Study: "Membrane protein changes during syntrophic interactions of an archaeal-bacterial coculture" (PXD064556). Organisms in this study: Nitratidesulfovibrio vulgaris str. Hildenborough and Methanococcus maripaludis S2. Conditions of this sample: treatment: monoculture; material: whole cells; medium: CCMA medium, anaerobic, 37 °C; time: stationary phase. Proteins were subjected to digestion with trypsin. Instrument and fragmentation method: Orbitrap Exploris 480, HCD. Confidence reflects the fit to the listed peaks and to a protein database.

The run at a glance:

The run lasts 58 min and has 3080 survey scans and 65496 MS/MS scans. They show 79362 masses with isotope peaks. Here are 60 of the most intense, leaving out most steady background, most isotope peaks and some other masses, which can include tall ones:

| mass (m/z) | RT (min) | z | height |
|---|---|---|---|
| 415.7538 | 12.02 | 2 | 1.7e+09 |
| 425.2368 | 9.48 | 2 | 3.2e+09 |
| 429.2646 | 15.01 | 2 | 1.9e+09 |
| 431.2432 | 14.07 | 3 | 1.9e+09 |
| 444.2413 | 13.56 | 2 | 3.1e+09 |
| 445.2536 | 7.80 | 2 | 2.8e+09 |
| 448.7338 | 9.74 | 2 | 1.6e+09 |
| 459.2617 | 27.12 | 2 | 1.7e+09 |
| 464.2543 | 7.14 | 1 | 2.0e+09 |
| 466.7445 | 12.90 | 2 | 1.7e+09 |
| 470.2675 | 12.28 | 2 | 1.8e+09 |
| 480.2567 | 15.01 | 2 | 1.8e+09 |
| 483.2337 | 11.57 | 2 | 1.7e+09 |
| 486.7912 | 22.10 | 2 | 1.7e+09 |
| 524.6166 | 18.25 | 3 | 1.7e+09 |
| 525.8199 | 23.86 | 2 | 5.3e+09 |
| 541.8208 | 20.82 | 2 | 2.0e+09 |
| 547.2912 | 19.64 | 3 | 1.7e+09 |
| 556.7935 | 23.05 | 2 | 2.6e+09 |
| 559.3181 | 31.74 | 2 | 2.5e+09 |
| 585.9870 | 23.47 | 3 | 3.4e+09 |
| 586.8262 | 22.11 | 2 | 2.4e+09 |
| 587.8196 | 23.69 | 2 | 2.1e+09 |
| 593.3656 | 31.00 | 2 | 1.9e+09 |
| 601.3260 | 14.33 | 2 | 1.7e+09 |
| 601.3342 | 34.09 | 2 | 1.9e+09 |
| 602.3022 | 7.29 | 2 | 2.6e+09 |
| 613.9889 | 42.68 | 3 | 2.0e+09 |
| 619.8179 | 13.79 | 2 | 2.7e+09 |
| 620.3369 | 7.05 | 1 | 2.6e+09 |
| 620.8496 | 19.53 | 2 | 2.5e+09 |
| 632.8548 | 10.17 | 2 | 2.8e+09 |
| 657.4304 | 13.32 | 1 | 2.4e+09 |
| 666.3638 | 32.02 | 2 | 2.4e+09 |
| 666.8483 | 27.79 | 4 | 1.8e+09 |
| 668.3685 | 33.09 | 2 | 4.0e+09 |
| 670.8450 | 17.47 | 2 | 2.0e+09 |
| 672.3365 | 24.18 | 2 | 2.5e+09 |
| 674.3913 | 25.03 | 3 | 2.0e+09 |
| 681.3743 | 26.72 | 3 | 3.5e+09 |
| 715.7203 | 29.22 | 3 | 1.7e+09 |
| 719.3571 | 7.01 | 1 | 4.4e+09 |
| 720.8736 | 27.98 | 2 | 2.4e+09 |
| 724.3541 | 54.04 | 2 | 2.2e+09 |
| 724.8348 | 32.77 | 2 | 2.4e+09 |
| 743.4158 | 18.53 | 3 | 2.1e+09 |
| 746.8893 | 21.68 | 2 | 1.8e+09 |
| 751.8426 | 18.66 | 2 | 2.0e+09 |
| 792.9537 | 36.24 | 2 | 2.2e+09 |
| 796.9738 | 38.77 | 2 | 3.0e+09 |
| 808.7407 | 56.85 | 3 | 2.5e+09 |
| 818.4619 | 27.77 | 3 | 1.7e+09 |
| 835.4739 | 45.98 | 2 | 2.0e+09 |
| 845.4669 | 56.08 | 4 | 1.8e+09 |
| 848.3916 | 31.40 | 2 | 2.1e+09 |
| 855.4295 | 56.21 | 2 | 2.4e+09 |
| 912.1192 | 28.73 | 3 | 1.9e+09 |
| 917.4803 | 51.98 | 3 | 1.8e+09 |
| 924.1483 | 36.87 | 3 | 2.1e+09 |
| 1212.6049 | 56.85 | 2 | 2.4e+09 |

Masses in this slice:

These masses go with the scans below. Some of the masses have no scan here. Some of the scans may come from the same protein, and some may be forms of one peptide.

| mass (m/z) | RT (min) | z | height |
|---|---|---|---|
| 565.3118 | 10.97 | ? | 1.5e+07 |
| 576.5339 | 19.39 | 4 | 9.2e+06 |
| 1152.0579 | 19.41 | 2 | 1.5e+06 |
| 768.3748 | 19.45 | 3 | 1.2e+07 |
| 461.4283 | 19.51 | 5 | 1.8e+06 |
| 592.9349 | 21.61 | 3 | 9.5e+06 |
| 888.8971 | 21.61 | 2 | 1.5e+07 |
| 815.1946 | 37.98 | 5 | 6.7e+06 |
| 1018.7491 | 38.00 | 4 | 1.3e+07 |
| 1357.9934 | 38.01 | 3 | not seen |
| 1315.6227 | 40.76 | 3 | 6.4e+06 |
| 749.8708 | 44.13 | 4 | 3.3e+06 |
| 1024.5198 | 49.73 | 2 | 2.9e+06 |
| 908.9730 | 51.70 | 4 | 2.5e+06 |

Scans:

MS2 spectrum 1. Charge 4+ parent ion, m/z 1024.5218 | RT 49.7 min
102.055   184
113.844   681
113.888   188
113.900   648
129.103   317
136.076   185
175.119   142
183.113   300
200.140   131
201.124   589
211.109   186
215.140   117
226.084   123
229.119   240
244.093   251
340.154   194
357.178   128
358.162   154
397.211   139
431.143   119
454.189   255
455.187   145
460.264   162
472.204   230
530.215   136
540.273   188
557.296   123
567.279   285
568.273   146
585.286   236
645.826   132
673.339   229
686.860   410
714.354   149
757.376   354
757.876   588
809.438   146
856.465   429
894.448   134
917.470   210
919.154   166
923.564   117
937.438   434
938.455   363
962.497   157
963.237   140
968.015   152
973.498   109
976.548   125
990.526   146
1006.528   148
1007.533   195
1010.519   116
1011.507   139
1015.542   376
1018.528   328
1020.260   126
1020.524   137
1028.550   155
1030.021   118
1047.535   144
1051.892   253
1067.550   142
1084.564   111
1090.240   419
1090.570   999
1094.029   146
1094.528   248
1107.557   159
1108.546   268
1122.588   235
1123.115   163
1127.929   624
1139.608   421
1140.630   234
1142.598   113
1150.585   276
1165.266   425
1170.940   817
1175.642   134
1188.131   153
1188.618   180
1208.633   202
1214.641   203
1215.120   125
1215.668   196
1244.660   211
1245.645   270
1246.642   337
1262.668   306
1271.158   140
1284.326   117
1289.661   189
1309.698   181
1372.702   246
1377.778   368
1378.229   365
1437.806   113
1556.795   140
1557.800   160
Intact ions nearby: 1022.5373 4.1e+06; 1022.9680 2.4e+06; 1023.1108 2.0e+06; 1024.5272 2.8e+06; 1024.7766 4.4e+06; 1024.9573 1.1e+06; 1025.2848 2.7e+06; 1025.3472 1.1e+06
Potential peptides:
#1 EVENIEIDANTIHELMYETATKLNLAPKEAFVASYK | 0.90
Protein: Lysine--tRNA ligase (lysS, P0CW67)
Fragment annotation:
102.055 a1+
129.103 y1-H2O+
136.076 imm. Y
201.124 a2+
211.109 b2-H2O+
229.119 b2+
340.154 b3-H2O+
357.178 int. ENI
358.162 b3+
397.211 y3+
454.189 b4-H2O+
472.204 b4+
557.296 a5+
567.279 b5-H2O+
585.286 b5+
962.497 b25+++
968.015 y18-NH3++
976.548 y18++
1018.528 b27+++
1020.260 p-NH3++++
1051.892 y28+++
1090.240 y29+++
1090.570 y29+++ isotope
1122.588 y20++
1127.929 y30+++
1139.608 y10+
1170.940 y31+++
1188.131 y21++
1208.633 y32+++
1244.660 y22++
1246.642 y33+++
1289.661 y34+++

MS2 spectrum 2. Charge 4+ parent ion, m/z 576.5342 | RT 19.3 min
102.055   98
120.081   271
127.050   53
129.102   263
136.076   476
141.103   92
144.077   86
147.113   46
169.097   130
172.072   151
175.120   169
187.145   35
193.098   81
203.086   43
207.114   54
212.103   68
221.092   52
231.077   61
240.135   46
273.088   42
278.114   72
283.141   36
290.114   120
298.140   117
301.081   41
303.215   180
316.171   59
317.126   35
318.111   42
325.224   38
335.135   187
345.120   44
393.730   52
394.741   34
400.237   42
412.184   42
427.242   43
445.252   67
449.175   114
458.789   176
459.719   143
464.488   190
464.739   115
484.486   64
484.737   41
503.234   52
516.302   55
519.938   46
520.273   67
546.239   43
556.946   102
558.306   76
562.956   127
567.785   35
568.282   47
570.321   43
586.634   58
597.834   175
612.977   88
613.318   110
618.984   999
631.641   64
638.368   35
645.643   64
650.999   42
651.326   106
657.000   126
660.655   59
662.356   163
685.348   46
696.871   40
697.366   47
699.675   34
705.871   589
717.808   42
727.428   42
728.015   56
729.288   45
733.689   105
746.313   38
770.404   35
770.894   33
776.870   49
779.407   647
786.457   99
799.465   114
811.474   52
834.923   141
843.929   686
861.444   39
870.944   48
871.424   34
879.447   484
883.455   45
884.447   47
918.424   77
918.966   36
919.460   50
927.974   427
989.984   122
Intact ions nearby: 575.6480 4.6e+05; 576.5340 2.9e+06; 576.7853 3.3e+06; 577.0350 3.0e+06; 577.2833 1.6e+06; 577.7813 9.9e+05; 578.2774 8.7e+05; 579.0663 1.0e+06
Potential peptides:
#1 NGYNPAEFSEYDKSRLEKR | 0.99
Protein: Lysine--tRNA ligase (lysS, P0CW67)
Fragment annotation:
102.055 imm. E
120.081 imm. F
136.076 imm. Y
141.103 int. PA-CO
144.077 a2+
169.097 int. PA
172.072 b2+
175.120 y1+
193.098 int. GY-CO
212.103 int. NP
221.092 int. GY
278.114 int. YN
283.141 int. NPA
298.140 int. PAE
303.215 y2+
317.126 b3-H2O+
318.111 b3-NH3+
335.135 b3+
394.741 y6++
412.184 int. NPAE
449.175 b4+
458.789 y7++
516.302 y8++
519.938 y12+++
520.273 y12+++ isotope
562.956 y13+++
586.634 y14+++
597.834 y9++
618.984 y15+++
657.000 y16+++
662.356 y10++
696.871 y11-H2O++
697.366 y11-NH3++
705.871 y11++
729.288 b7-NH3+
746.313 b7+
770.404 y12-H2O++
770.894 y12-NH3++
779.407 y12++
834.923 y13-H2O++
843.929 y13++
879.447 y14++
918.966 y15-H2O++
919.460 y15-NH3++
927.974 y15++

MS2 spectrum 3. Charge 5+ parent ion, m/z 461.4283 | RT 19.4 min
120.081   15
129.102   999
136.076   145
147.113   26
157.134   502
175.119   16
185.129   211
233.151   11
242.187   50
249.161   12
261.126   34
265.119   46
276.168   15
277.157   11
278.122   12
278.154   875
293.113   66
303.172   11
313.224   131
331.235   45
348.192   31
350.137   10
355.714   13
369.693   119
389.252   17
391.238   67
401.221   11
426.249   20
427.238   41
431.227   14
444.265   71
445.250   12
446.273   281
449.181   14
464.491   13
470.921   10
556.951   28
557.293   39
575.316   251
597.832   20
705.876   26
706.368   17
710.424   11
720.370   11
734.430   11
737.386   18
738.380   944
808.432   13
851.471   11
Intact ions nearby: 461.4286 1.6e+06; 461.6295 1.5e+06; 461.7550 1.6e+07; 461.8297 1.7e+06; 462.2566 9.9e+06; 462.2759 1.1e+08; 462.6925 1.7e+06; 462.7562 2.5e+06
The same neutral mass as scan 2, in a different charge state and at about the same time. The peaks in common include that scan's b4+, y1+, y9++ and y11++.
Potential peptides:
#1 NGYNPAEFSEYDKSRLEKR | 0.60
Protein: Lysine--tRNA ligase (lysS, P0CW67), if the peptide is right
Fragment annotation:
120.081 imm. F
136.076 imm. Y
175.119 y1+
449.181 b4+
470.921 y11+++
597.832 y9++
705.876 y11++

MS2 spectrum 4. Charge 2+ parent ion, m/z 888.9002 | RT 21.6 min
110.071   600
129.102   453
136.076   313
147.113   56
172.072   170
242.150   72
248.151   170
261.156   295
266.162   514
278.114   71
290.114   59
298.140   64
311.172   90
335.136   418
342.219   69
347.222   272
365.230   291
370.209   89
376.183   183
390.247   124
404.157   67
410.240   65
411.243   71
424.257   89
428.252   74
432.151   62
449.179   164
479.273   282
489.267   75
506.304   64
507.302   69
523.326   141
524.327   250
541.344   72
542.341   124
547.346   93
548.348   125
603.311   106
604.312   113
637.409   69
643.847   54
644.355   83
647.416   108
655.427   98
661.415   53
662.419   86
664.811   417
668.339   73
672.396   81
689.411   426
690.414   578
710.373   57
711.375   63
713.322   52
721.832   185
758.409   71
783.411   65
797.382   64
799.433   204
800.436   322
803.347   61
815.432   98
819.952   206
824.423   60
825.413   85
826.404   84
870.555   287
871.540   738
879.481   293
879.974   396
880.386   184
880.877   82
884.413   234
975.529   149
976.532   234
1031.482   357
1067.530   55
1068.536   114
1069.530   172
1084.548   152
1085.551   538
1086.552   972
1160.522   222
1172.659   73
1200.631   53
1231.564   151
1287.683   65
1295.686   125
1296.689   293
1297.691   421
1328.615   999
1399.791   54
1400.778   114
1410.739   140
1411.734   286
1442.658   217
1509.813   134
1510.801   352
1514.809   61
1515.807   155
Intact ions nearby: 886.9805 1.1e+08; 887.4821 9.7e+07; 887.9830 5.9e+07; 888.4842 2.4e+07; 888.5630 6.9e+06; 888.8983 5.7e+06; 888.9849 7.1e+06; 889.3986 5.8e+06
Compared with scan 2, the neutral mass is about 526.32 Da lighter. Shared peaks include that scan's b2+, b3+ and b4+. Shifted by that mass, divided by the ion's charge: that scan's y15++ to 664.811 (y11++ here).
Potential peptides:
#1 NGYNPAEFSEYDKSR | 0.99
Protein: Lysine--tRNA ligase (lysS, P0CW67)
Fragment annotation:
136.076 imm. Y
172.072 b2+
298.140 int. PAE
335.136 b3+
390.247 y3+
432.151 b4-NH3+
449.179 b4+
664.811 y11++
668.339 y5+
713.322 y12-NH3++
721.832 y12++
797.382 y6+
880.386 p-NH3++
884.413 y7+
1031.482 y8+
1160.522 y9+
1231.564 y10+
1328.615 y11+
1442.658 y12+

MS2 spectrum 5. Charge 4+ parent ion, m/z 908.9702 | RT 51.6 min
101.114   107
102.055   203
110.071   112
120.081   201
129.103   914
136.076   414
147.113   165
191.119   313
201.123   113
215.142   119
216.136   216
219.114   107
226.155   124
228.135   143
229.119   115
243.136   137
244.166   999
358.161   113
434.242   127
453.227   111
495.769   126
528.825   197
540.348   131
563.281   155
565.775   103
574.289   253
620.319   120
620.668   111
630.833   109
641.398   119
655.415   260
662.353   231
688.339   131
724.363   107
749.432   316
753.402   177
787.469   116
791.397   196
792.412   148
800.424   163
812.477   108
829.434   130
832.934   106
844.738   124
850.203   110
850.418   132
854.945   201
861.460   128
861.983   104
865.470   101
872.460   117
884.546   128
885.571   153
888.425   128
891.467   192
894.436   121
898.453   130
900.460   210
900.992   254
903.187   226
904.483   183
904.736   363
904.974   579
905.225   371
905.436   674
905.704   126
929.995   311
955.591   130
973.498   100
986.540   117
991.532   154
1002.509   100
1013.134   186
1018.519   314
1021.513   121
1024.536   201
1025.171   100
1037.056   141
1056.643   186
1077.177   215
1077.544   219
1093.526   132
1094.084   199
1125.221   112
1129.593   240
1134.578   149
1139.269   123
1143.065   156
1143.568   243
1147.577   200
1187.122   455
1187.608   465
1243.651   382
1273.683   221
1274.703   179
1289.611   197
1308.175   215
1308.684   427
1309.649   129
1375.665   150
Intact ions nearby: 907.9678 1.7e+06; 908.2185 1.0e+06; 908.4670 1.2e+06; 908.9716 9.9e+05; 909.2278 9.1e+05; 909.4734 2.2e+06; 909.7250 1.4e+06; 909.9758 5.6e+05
Potential peptides:
#1 AFSKEVENIEIDANTIHELMYETATKLNLAPK | 0.99
Protein: Lysine--tRNA ligase (lysS, P0CW67)
Fragment annotation:
102.055 imm. E
110.071 imm. H
120.081 imm. F
129.103 y1-H2O+
136.076 imm. Y
147.113 y1+
191.119 a2+
201.123 int. EV-CO
216.136 int. SK
219.114 b2+
226.155 y2-H2O+
228.135 int. NI
229.119 int. EV
243.136 int. IE
244.166 y2+
358.161 int. EVE
434.242 b4+
453.227 b8++
528.825 y10++
563.281 b5+
565.775 b10-NH3++
574.289 b10++
620.319 y16+++
630.833 b11++
655.415 y6+
662.353 b6+
688.339 b12++
753.402 y20+++
791.397 b7+
829.434 y22+++
861.460 y15++
872.460 y23+++
884.546 y8+
888.425 b8-NH3+
904.483 p-H2O++++
904.736 p-H2O++++ isotope
905.436 b8+
929.995 y16++
955.591 y9+
986.540 y17++
1018.519 b9+
1037.056 y18++
1056.643 y10+
1077.544 b19++
1094.084 y19++
1129.593 y20++
1143.065 b20++
1143.568 b20++ isotope
1147.577 b10+
1187.122 y21++
1243.651 y22++
1308.175 y23++
1308.684 y23++ isotope
1375.665 b12+

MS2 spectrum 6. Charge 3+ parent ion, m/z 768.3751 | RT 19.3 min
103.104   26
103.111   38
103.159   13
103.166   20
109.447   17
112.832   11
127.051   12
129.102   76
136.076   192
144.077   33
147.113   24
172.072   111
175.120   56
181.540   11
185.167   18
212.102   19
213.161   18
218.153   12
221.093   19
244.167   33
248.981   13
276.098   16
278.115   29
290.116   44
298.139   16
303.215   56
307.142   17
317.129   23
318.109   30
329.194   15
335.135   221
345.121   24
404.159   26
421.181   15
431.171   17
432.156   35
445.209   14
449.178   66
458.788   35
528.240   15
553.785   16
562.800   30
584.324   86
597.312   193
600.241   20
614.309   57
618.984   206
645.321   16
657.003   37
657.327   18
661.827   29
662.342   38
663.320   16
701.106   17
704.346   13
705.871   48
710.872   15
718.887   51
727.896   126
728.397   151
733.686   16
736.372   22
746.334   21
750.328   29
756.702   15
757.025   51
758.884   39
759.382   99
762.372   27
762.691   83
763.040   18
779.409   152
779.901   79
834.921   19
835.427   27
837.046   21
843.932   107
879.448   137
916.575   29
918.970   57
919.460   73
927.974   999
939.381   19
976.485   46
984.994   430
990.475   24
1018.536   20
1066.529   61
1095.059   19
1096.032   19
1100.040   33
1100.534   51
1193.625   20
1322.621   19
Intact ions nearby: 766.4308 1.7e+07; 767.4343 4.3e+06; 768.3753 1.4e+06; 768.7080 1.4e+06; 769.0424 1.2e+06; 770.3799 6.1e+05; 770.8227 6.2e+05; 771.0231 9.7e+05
The same neutral mass as scan 2, in a different charge state and at about the same time. Recurring here: that scan's y2+, y7++, y11++, y12++, y13++, y14++, y15++ and y16+++.
Potential peptides:
#1 NGYNPAEFSEYDKSRLEKR | 0.99
Protein: Lysine--tRNA ligase (lysS, P0CW67)
Fragment annotation:
136.076 imm. Y
144.077 a2+
172.072 b2+
175.120 y1+
212.102 int. NP
221.093 int. GY
278.115 int. YN
298.139 int. PAE
303.215 y2+
307.142 a3+
317.129 b3-H2O+
318.109 b3-NH3+
335.135 b3+
421.181 a4+
431.171 b4-H2O+
432.156 b4-NH3+
445.209 int. PAEF
449.178 b4+
458.788 y7++
600.241 b6-NH3+
657.003 y16+++
705.871 y11++
762.372 p-H2O+++
762.691 p-NH3+++
779.409 y12++
834.921 y13-H2O++
835.427 y13-H2O++ isotope
843.932 y13++
879.448 y14++
916.575 y7+
918.970 y15-H2O++
919.460 y15-NH3++
927.974 y15++
976.485 y16-NH3++
984.994 y16++
1066.529 y17++

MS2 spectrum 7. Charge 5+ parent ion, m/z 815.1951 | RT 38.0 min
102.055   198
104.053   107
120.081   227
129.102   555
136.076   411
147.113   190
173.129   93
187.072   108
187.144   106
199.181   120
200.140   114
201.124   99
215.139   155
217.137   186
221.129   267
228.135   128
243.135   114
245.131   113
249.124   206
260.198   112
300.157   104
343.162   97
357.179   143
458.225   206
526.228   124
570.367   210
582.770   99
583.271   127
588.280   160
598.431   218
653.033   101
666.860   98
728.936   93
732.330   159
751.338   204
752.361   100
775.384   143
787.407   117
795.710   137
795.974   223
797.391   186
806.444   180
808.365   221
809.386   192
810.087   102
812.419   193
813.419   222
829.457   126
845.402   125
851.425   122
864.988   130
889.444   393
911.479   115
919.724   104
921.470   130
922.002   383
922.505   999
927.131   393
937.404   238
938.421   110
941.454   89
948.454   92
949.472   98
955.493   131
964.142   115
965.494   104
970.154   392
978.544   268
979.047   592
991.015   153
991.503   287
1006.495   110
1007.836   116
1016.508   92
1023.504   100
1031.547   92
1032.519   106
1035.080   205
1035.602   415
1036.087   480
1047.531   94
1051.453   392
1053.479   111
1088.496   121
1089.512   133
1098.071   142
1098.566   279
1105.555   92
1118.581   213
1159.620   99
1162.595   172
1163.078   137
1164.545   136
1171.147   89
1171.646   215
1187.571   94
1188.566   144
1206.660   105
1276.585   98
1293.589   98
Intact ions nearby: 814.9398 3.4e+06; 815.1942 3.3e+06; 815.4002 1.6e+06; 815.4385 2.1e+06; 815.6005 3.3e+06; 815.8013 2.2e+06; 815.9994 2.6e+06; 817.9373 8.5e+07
Potential peptides:
#1 KWASDYGENLEINDLDQAKEQYETLSEEQKAWLK | 0.90
Protein: Lysine--tRNA ligase (lysS, P0CW67)
Fragment annotation:
102.055 imm. E
129.102 y1-H2O+
136.076 imm. Y
147.113 y1+
260.198 y2+
343.162 int. IND
357.179 int. ENL
526.228 b9++
582.770 b10++
583.271 b10++ isotope
588.280 b5+
666.860 y11++
751.338 b6+
752.361 y32^5
775.384 y19+++
808.365 b7+
851.425 y21+++
889.444 y22+++
927.131 y23+++
937.404 b8+
941.454 y15++
970.154 y24+++
1007.836 y25+++
1031.547 y8+
1032.519 y17-NH3++
1051.453 b9+
1118.581 y9+
1162.595 y19++
1164.545 b10+
1293.589 b11+

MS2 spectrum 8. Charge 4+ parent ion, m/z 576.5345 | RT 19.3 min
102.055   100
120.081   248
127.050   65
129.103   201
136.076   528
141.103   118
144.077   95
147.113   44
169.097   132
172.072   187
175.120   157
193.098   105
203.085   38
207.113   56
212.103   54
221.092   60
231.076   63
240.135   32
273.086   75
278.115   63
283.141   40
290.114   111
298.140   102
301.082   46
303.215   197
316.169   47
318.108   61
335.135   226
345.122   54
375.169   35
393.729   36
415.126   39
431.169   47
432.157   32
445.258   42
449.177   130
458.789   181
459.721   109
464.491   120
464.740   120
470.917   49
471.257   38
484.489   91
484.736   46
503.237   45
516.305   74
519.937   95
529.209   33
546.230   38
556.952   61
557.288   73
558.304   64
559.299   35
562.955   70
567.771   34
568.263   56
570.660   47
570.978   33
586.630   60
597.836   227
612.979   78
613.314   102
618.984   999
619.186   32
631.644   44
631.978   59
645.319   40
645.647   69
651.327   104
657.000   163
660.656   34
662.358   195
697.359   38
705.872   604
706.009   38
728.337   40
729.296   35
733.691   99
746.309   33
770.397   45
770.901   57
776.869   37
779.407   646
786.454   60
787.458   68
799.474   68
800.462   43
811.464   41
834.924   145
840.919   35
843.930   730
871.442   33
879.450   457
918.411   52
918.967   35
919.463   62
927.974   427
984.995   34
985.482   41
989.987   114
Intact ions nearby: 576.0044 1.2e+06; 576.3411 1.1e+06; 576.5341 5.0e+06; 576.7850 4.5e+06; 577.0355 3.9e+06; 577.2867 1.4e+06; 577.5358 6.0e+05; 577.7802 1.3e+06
Same precursor as scan 2 and at about the same time. Shared peaks include that scan's y12+++, y13++, y13+++, y14++, y14+++, y15++, y15+++ and y16+++.
Potential peptides:
#1 NGYNPAEFSEYDKSRLEKR | 0.99
Protein: Lysine--tRNA ligase (lysS, P0CW67)
Fragment annotation:
102.055 imm. E
120.081 imm. F
136.076 imm. Y
141.103 int. PA-CO
144.077 a2+
169.097 int. PA
172.072 b2+
175.120 y1+
193.098 int. GY-CO
212.103 int. NP
221.092 int. GY
278.115 int. YN
283.141 int. NPA
298.140 int. PAE
303.215 y2+
318.108 b3-NH3+
335.135 b3+
375.169 int. YNP
431.169 b4-H2O+
432.157 b4-NH3+
449.177 b4+
458.789 y7++
470.917 y11+++
516.305 y8++
519.937 y12+++
529.209 b5-NH3+
546.230 b5+
562.955 y13+++
586.630 y14+++
597.836 y9++
618.984 y15+++
657.000 y16+++
662.358 y10++
697.359 y11-NH3++
705.872 y11++
746.309 b7+
770.397 y12-H2O++
770.901 y12-NH3++
779.407 y12++
834.924 y13-H2O++
843.930 y13++
879.450 y14++
918.967 y15-H2O++
919.463 y15-NH3++
927.974 y15++
984.995 y16++

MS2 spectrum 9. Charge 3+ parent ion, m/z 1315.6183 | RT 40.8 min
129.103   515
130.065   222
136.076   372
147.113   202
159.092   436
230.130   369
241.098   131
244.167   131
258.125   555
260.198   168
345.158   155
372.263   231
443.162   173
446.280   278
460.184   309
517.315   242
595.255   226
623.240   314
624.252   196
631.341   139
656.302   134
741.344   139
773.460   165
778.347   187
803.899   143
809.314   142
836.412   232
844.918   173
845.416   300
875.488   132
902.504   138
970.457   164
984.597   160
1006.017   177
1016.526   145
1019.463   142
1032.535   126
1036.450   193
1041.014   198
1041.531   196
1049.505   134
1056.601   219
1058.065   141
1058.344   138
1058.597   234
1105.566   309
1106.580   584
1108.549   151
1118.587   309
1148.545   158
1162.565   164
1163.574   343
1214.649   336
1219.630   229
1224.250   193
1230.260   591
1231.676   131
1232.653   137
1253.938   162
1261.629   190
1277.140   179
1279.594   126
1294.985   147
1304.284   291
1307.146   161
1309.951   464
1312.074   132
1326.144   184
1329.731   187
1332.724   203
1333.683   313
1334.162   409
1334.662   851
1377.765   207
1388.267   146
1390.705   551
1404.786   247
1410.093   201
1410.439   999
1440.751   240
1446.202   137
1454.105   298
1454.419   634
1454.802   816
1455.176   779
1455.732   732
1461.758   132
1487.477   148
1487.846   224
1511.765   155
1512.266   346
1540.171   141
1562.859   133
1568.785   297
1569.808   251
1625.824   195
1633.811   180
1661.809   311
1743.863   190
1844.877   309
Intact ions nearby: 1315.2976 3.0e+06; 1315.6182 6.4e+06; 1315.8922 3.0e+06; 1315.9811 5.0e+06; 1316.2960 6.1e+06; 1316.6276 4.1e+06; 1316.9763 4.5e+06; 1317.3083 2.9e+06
Against scan 7, the neutral mass is about 127.11 Da lighter. Recurring here: that scan's y1+, y2+ and y9+.
Potential peptides:
#1 WASDYGENLEINDLDQAKEQ[+0.9840]YETLSEEQKAWLK | 0.75
#2 WASDYGENLEINDLDQ[+0.9840]AKEQYETLSEEQKAWLK | 0.05
These differ only in where the modification sits.
Protein: Lysine--tRNA ligase (lysS, P0CW67), if the peptide is right
Fragment annotation for the leading candidate:
129.103 y1-H2O+
136.076 imm. Y
147.113 y1+
159.092 imm. W
230.130 a2+
258.125 b2+
260.198 y2+
345.158 b3+
446.280 y3+
460.184 b4+
517.315 y4+
595.255 a5+
623.240 b5+
773.460 y6+
803.899 y13-H2O++
809.314 b7+
902.504 y7+
1006.017 y16++
1032.535 y17-H2O++
1036.450 b9+
1041.531 y17++
1105.566 y18++
1118.587 y9+
1214.649 y10-NH3+
1219.630 y20++
1231.676 y10+
1277.140 y21++
1309.951 p-NH3+++
1332.724 y11+
1334.162 y22++
1334.662 y22++ isotope
1390.705 y23++
1446.202 y24-H2O++
1461.758 y12+
1511.765 y25++
1512.266 y25++ isotope
1568.785 y26++
1661.809 y28++

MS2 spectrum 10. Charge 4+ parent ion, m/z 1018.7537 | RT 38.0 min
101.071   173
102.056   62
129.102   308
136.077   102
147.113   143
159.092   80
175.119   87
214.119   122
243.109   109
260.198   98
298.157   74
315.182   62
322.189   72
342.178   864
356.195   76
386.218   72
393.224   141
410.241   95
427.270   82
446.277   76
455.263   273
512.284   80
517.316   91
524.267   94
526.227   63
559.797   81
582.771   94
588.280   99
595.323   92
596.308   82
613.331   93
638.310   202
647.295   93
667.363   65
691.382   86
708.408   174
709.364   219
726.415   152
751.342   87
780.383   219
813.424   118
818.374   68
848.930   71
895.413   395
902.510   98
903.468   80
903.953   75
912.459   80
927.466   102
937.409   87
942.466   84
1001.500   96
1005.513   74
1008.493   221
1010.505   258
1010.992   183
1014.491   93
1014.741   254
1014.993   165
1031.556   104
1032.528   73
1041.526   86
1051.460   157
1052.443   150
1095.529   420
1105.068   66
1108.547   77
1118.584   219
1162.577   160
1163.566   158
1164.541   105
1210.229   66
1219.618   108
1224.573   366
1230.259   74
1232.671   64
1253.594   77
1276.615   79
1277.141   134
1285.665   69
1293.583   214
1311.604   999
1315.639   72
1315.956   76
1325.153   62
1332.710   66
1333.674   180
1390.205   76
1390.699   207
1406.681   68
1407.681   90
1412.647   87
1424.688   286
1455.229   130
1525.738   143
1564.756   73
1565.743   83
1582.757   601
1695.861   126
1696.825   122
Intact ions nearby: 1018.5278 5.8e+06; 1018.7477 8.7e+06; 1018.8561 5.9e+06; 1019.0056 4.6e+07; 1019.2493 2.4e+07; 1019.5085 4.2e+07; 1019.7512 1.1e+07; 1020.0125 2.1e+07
The same neutral mass as scan 7, in a different charge state and at about the same time. The peaks in common include scan 7's b10+, b10++, b11+, y1+, y2+, y8+, y9+ and y19++.
Potential peptides:
#1 KWASDYGENLEINDLDQAKEQYETLSEEQKAWLK | 0.90
Protein: Lysine--tRNA ligase (lysS, P0CW67)
Fragment annotation:
101.071 imm. Q
102.056 imm. E
129.102 y1-H2O+
136.077 imm. Y
147.113 y1+
159.092 imm. W
260.198 y2+
298.157 b2-NH3+
315.182 b2+
386.218 b3+
446.277 y3+
517.316 y4+
526.227 b9++
559.797 y9++
582.771 b10++
588.280 b5+
647.295 b11++
751.342 b6+
818.374 b14++
902.510 y7+
937.409 b8+
1005.513 y16++
1014.491 b26+++
1031.556 y8+
1032.528 y17-NH3++
1051.460 b9+
1105.068 y18++
1118.584 y9+
1162.577 y19++
1164.541 b10+
1224.573 b21++
1276.615 y21++
1293.583 b11+
1325.153 y22-NH3++
1332.710 y11+
1333.674 y22++
1390.205 y23++
1390.699 y23++ isotope
1406.681 b12+
1407.681 b12+ isotope
1412.647 b24-NH3++

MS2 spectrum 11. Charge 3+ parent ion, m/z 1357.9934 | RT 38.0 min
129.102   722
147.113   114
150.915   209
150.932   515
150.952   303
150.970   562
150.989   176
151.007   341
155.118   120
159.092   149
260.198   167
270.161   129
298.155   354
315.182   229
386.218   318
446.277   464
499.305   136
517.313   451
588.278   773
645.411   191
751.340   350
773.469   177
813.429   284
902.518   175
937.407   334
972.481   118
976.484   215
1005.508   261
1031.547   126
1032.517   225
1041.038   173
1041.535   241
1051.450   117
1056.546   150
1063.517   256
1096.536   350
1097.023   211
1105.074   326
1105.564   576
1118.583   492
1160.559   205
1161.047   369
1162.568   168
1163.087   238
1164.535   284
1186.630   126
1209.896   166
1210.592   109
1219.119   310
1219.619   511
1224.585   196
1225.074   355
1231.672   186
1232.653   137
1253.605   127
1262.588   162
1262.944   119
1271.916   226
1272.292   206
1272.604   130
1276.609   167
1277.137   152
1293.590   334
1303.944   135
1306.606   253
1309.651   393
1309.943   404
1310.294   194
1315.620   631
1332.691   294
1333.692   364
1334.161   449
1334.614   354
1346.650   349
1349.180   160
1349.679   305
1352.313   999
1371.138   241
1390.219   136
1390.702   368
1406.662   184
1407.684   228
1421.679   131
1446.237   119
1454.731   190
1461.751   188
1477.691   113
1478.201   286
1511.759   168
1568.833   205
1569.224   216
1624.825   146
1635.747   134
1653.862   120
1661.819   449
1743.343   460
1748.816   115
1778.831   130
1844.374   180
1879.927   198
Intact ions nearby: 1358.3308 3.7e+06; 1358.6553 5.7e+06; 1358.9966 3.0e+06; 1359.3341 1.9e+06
Same neutral mass as scan 7, at another charge and at about the same time. The peaks in common include that scan's b8+, b9+, b10+, b11+, y1+, y2+, y8+ and y9+.
Potential peptides:
#1 KWASDYGENLEINDLDQAKEQYETLSEEQKAWLK | 0.99
Protein: Lysine--tRNA ligase (lysS, P0CW67)
Fragment annotation:
129.102 y1-H2O+
147.113 y1+
159.092 imm. W
260.198 y2+
298.155 b2-NH3+
315.182 b2+
386.218 b3+
446.277 y3+
499.305 y4-H2O+
517.313 y4+
588.278 b5+
645.411 y5+
751.340 b6+
773.469 y6+
902.518 y7+
937.407 b8+
1005.508 y16++
1031.547 y8+
1032.517 y17-NH3++
1041.038 y17++
1041.535 y17++ isotope
1051.450 b9+
1096.536 y18-NH3++
1105.074 y18++
1118.583 y9+
1160.559 b20++
1162.568 y19++
1164.535 b10+
1210.592 y20-NH3++
1219.119 y20++
1219.619 y20++ isotope
1224.585 b21++
1231.672 y10+
1276.609 y21++
1293.590 b11+
1332.691 y11+
1333.692 y11+ isotope
1352.313 p-NH3+++
1390.219 y23++
1406.662 b12+
1454.731 y24++
1461.751 y12+
1477.691 b25++
1478.201 b25++ isotope
1624.825 y13+
1635.747 b14+
1748.816 b15+

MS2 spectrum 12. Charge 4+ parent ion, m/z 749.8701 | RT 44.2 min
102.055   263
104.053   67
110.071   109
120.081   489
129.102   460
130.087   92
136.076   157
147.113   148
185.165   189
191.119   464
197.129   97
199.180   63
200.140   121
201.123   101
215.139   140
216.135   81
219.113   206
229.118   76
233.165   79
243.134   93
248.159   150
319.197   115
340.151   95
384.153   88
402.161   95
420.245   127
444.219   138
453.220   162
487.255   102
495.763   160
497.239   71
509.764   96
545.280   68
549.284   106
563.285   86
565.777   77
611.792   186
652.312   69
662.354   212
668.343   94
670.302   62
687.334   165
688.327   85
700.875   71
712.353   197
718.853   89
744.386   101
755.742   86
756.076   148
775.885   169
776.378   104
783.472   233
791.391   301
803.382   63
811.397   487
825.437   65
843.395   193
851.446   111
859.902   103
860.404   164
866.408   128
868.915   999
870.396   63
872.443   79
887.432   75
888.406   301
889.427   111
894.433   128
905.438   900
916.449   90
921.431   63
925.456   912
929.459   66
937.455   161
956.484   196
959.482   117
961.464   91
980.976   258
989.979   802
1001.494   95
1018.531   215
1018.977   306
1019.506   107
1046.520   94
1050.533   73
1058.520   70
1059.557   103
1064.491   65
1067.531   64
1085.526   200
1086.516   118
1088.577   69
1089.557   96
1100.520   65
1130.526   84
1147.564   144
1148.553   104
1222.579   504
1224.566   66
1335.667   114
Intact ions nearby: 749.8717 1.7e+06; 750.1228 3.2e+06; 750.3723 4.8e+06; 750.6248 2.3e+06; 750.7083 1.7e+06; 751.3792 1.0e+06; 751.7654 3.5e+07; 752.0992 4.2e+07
Against scan 5, the neutral mass is about 636.40 Da lighter. Recurring here: scan 5's b5+, b6+, b7+, b8+, b8++, b9+, b10+ and y1+. Shifted by that mass, divided by the ion's charge: scan 5's y9+ to 319.197 (y3+ here), y10+ to 420.245 (y4+ here), y16++ to 611.792 (y10++ here), y17++ to 668.343 (y11++ here), y18++ to 718.853 (y12++ here).
Potential peptides:
#1 AFSKEVENIEIDANTIHELMYETATK | 0.99
Protein: Lysine--tRNA ligase (lysS, P0CW67)
Fragment annotation:
102.055 imm. E
104.053 imm. M
110.071 imm. H
120.081 imm. F
129.102 y1-H2O+
130.087 y1-NH3+
136.076 imm. Y
147.113 y1+
191.119 a2+
197.129 int. TI-H2O
201.123 int. EV-CO
215.139 int. TI
216.135 int. SK
219.113 b2+
229.118 int. EV
243.134 int. IE
248.159 y2+
319.197 y3+
402.161 int. DANT
420.245 y4+
444.219 b8-H2O++
453.220 b8++
509.764 b9++
545.280 b5-H2O+
549.284 y5+
563.285 b5+
565.777 b10-NH3++
611.792 y10++
662.354 b6+
668.343 y11++
712.353 y6+
718.853 y12++
775.885 y13++
791.391 b7+
811.397 y14++
843.395 y7+
859.902 y15-H2O++
860.404 y15-NH3++
868.915 y15++
887.432 b8-H2O+
888.406 b8-NH3+
905.438 b8+
916.449 y16-H2O++
925.456 y16++
956.484 y8+
980.976 y17-H2O++
989.979 y17++
1001.494 b9-NH3+
1018.531 b9+
1046.520 y18++
1085.526 y9+
1130.526 b10-NH3+
1147.564 b10+
1222.579 y10+
1335.667 y11+

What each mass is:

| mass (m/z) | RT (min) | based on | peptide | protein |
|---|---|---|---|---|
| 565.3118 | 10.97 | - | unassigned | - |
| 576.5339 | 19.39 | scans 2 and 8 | NGYNPAEFSEYDKSRLEKR | lysS |
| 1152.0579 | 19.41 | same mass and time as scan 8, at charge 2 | NGYNPAEFSEYDKSRLEKR | lysS |
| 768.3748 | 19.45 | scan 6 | NGYNPAEFSEYDKSRLEKR | lysS |
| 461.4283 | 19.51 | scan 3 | NGYNPAEFSEYDKSRLEKR (uncertain) | lysS, if the peptide is right |
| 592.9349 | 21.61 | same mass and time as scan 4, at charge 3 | NGYNPAEFSEYDKSR | lysS |
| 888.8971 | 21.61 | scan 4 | NGYNPAEFSEYDKSR | lysS |
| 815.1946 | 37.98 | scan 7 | KWASDYGENLEINDLDQAKEQYETLSEEQKAWLK | lysS |
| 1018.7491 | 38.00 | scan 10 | KWASDYGENLEINDLDQAKEQYETLSEEQKAWLK | lysS |
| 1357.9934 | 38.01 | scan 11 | KWASDYGENLEINDLDQAKEQYETLSEEQKAWLK | lysS |
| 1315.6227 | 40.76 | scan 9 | WASDYGENLEINDLDQAKEQ[+0.9840]YETLSEEQKAWLK (uncertain) | lysS, if the peptide is right |
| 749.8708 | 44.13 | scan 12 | AFSKEVENIEIDANTIHELMYETATK | lysS |
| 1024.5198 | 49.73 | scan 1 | EVENIEIDANTIHELMYETATKLNLAPKEAFVASYK | lysS |
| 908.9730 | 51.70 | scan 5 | AFSKEVENIEIDANTIHELMYETATKLNLAPK | lysS |

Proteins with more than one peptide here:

- Scans 1, 2, 4, 5, 6, 7, 8, 10, 11 and 12: 6 peptides of Lysine--tRNA ligase (lysS, P0CW67). These scans cover residues 405-423 and 429-502 of its 533 residues. Scans 3 and 9 may belong here too.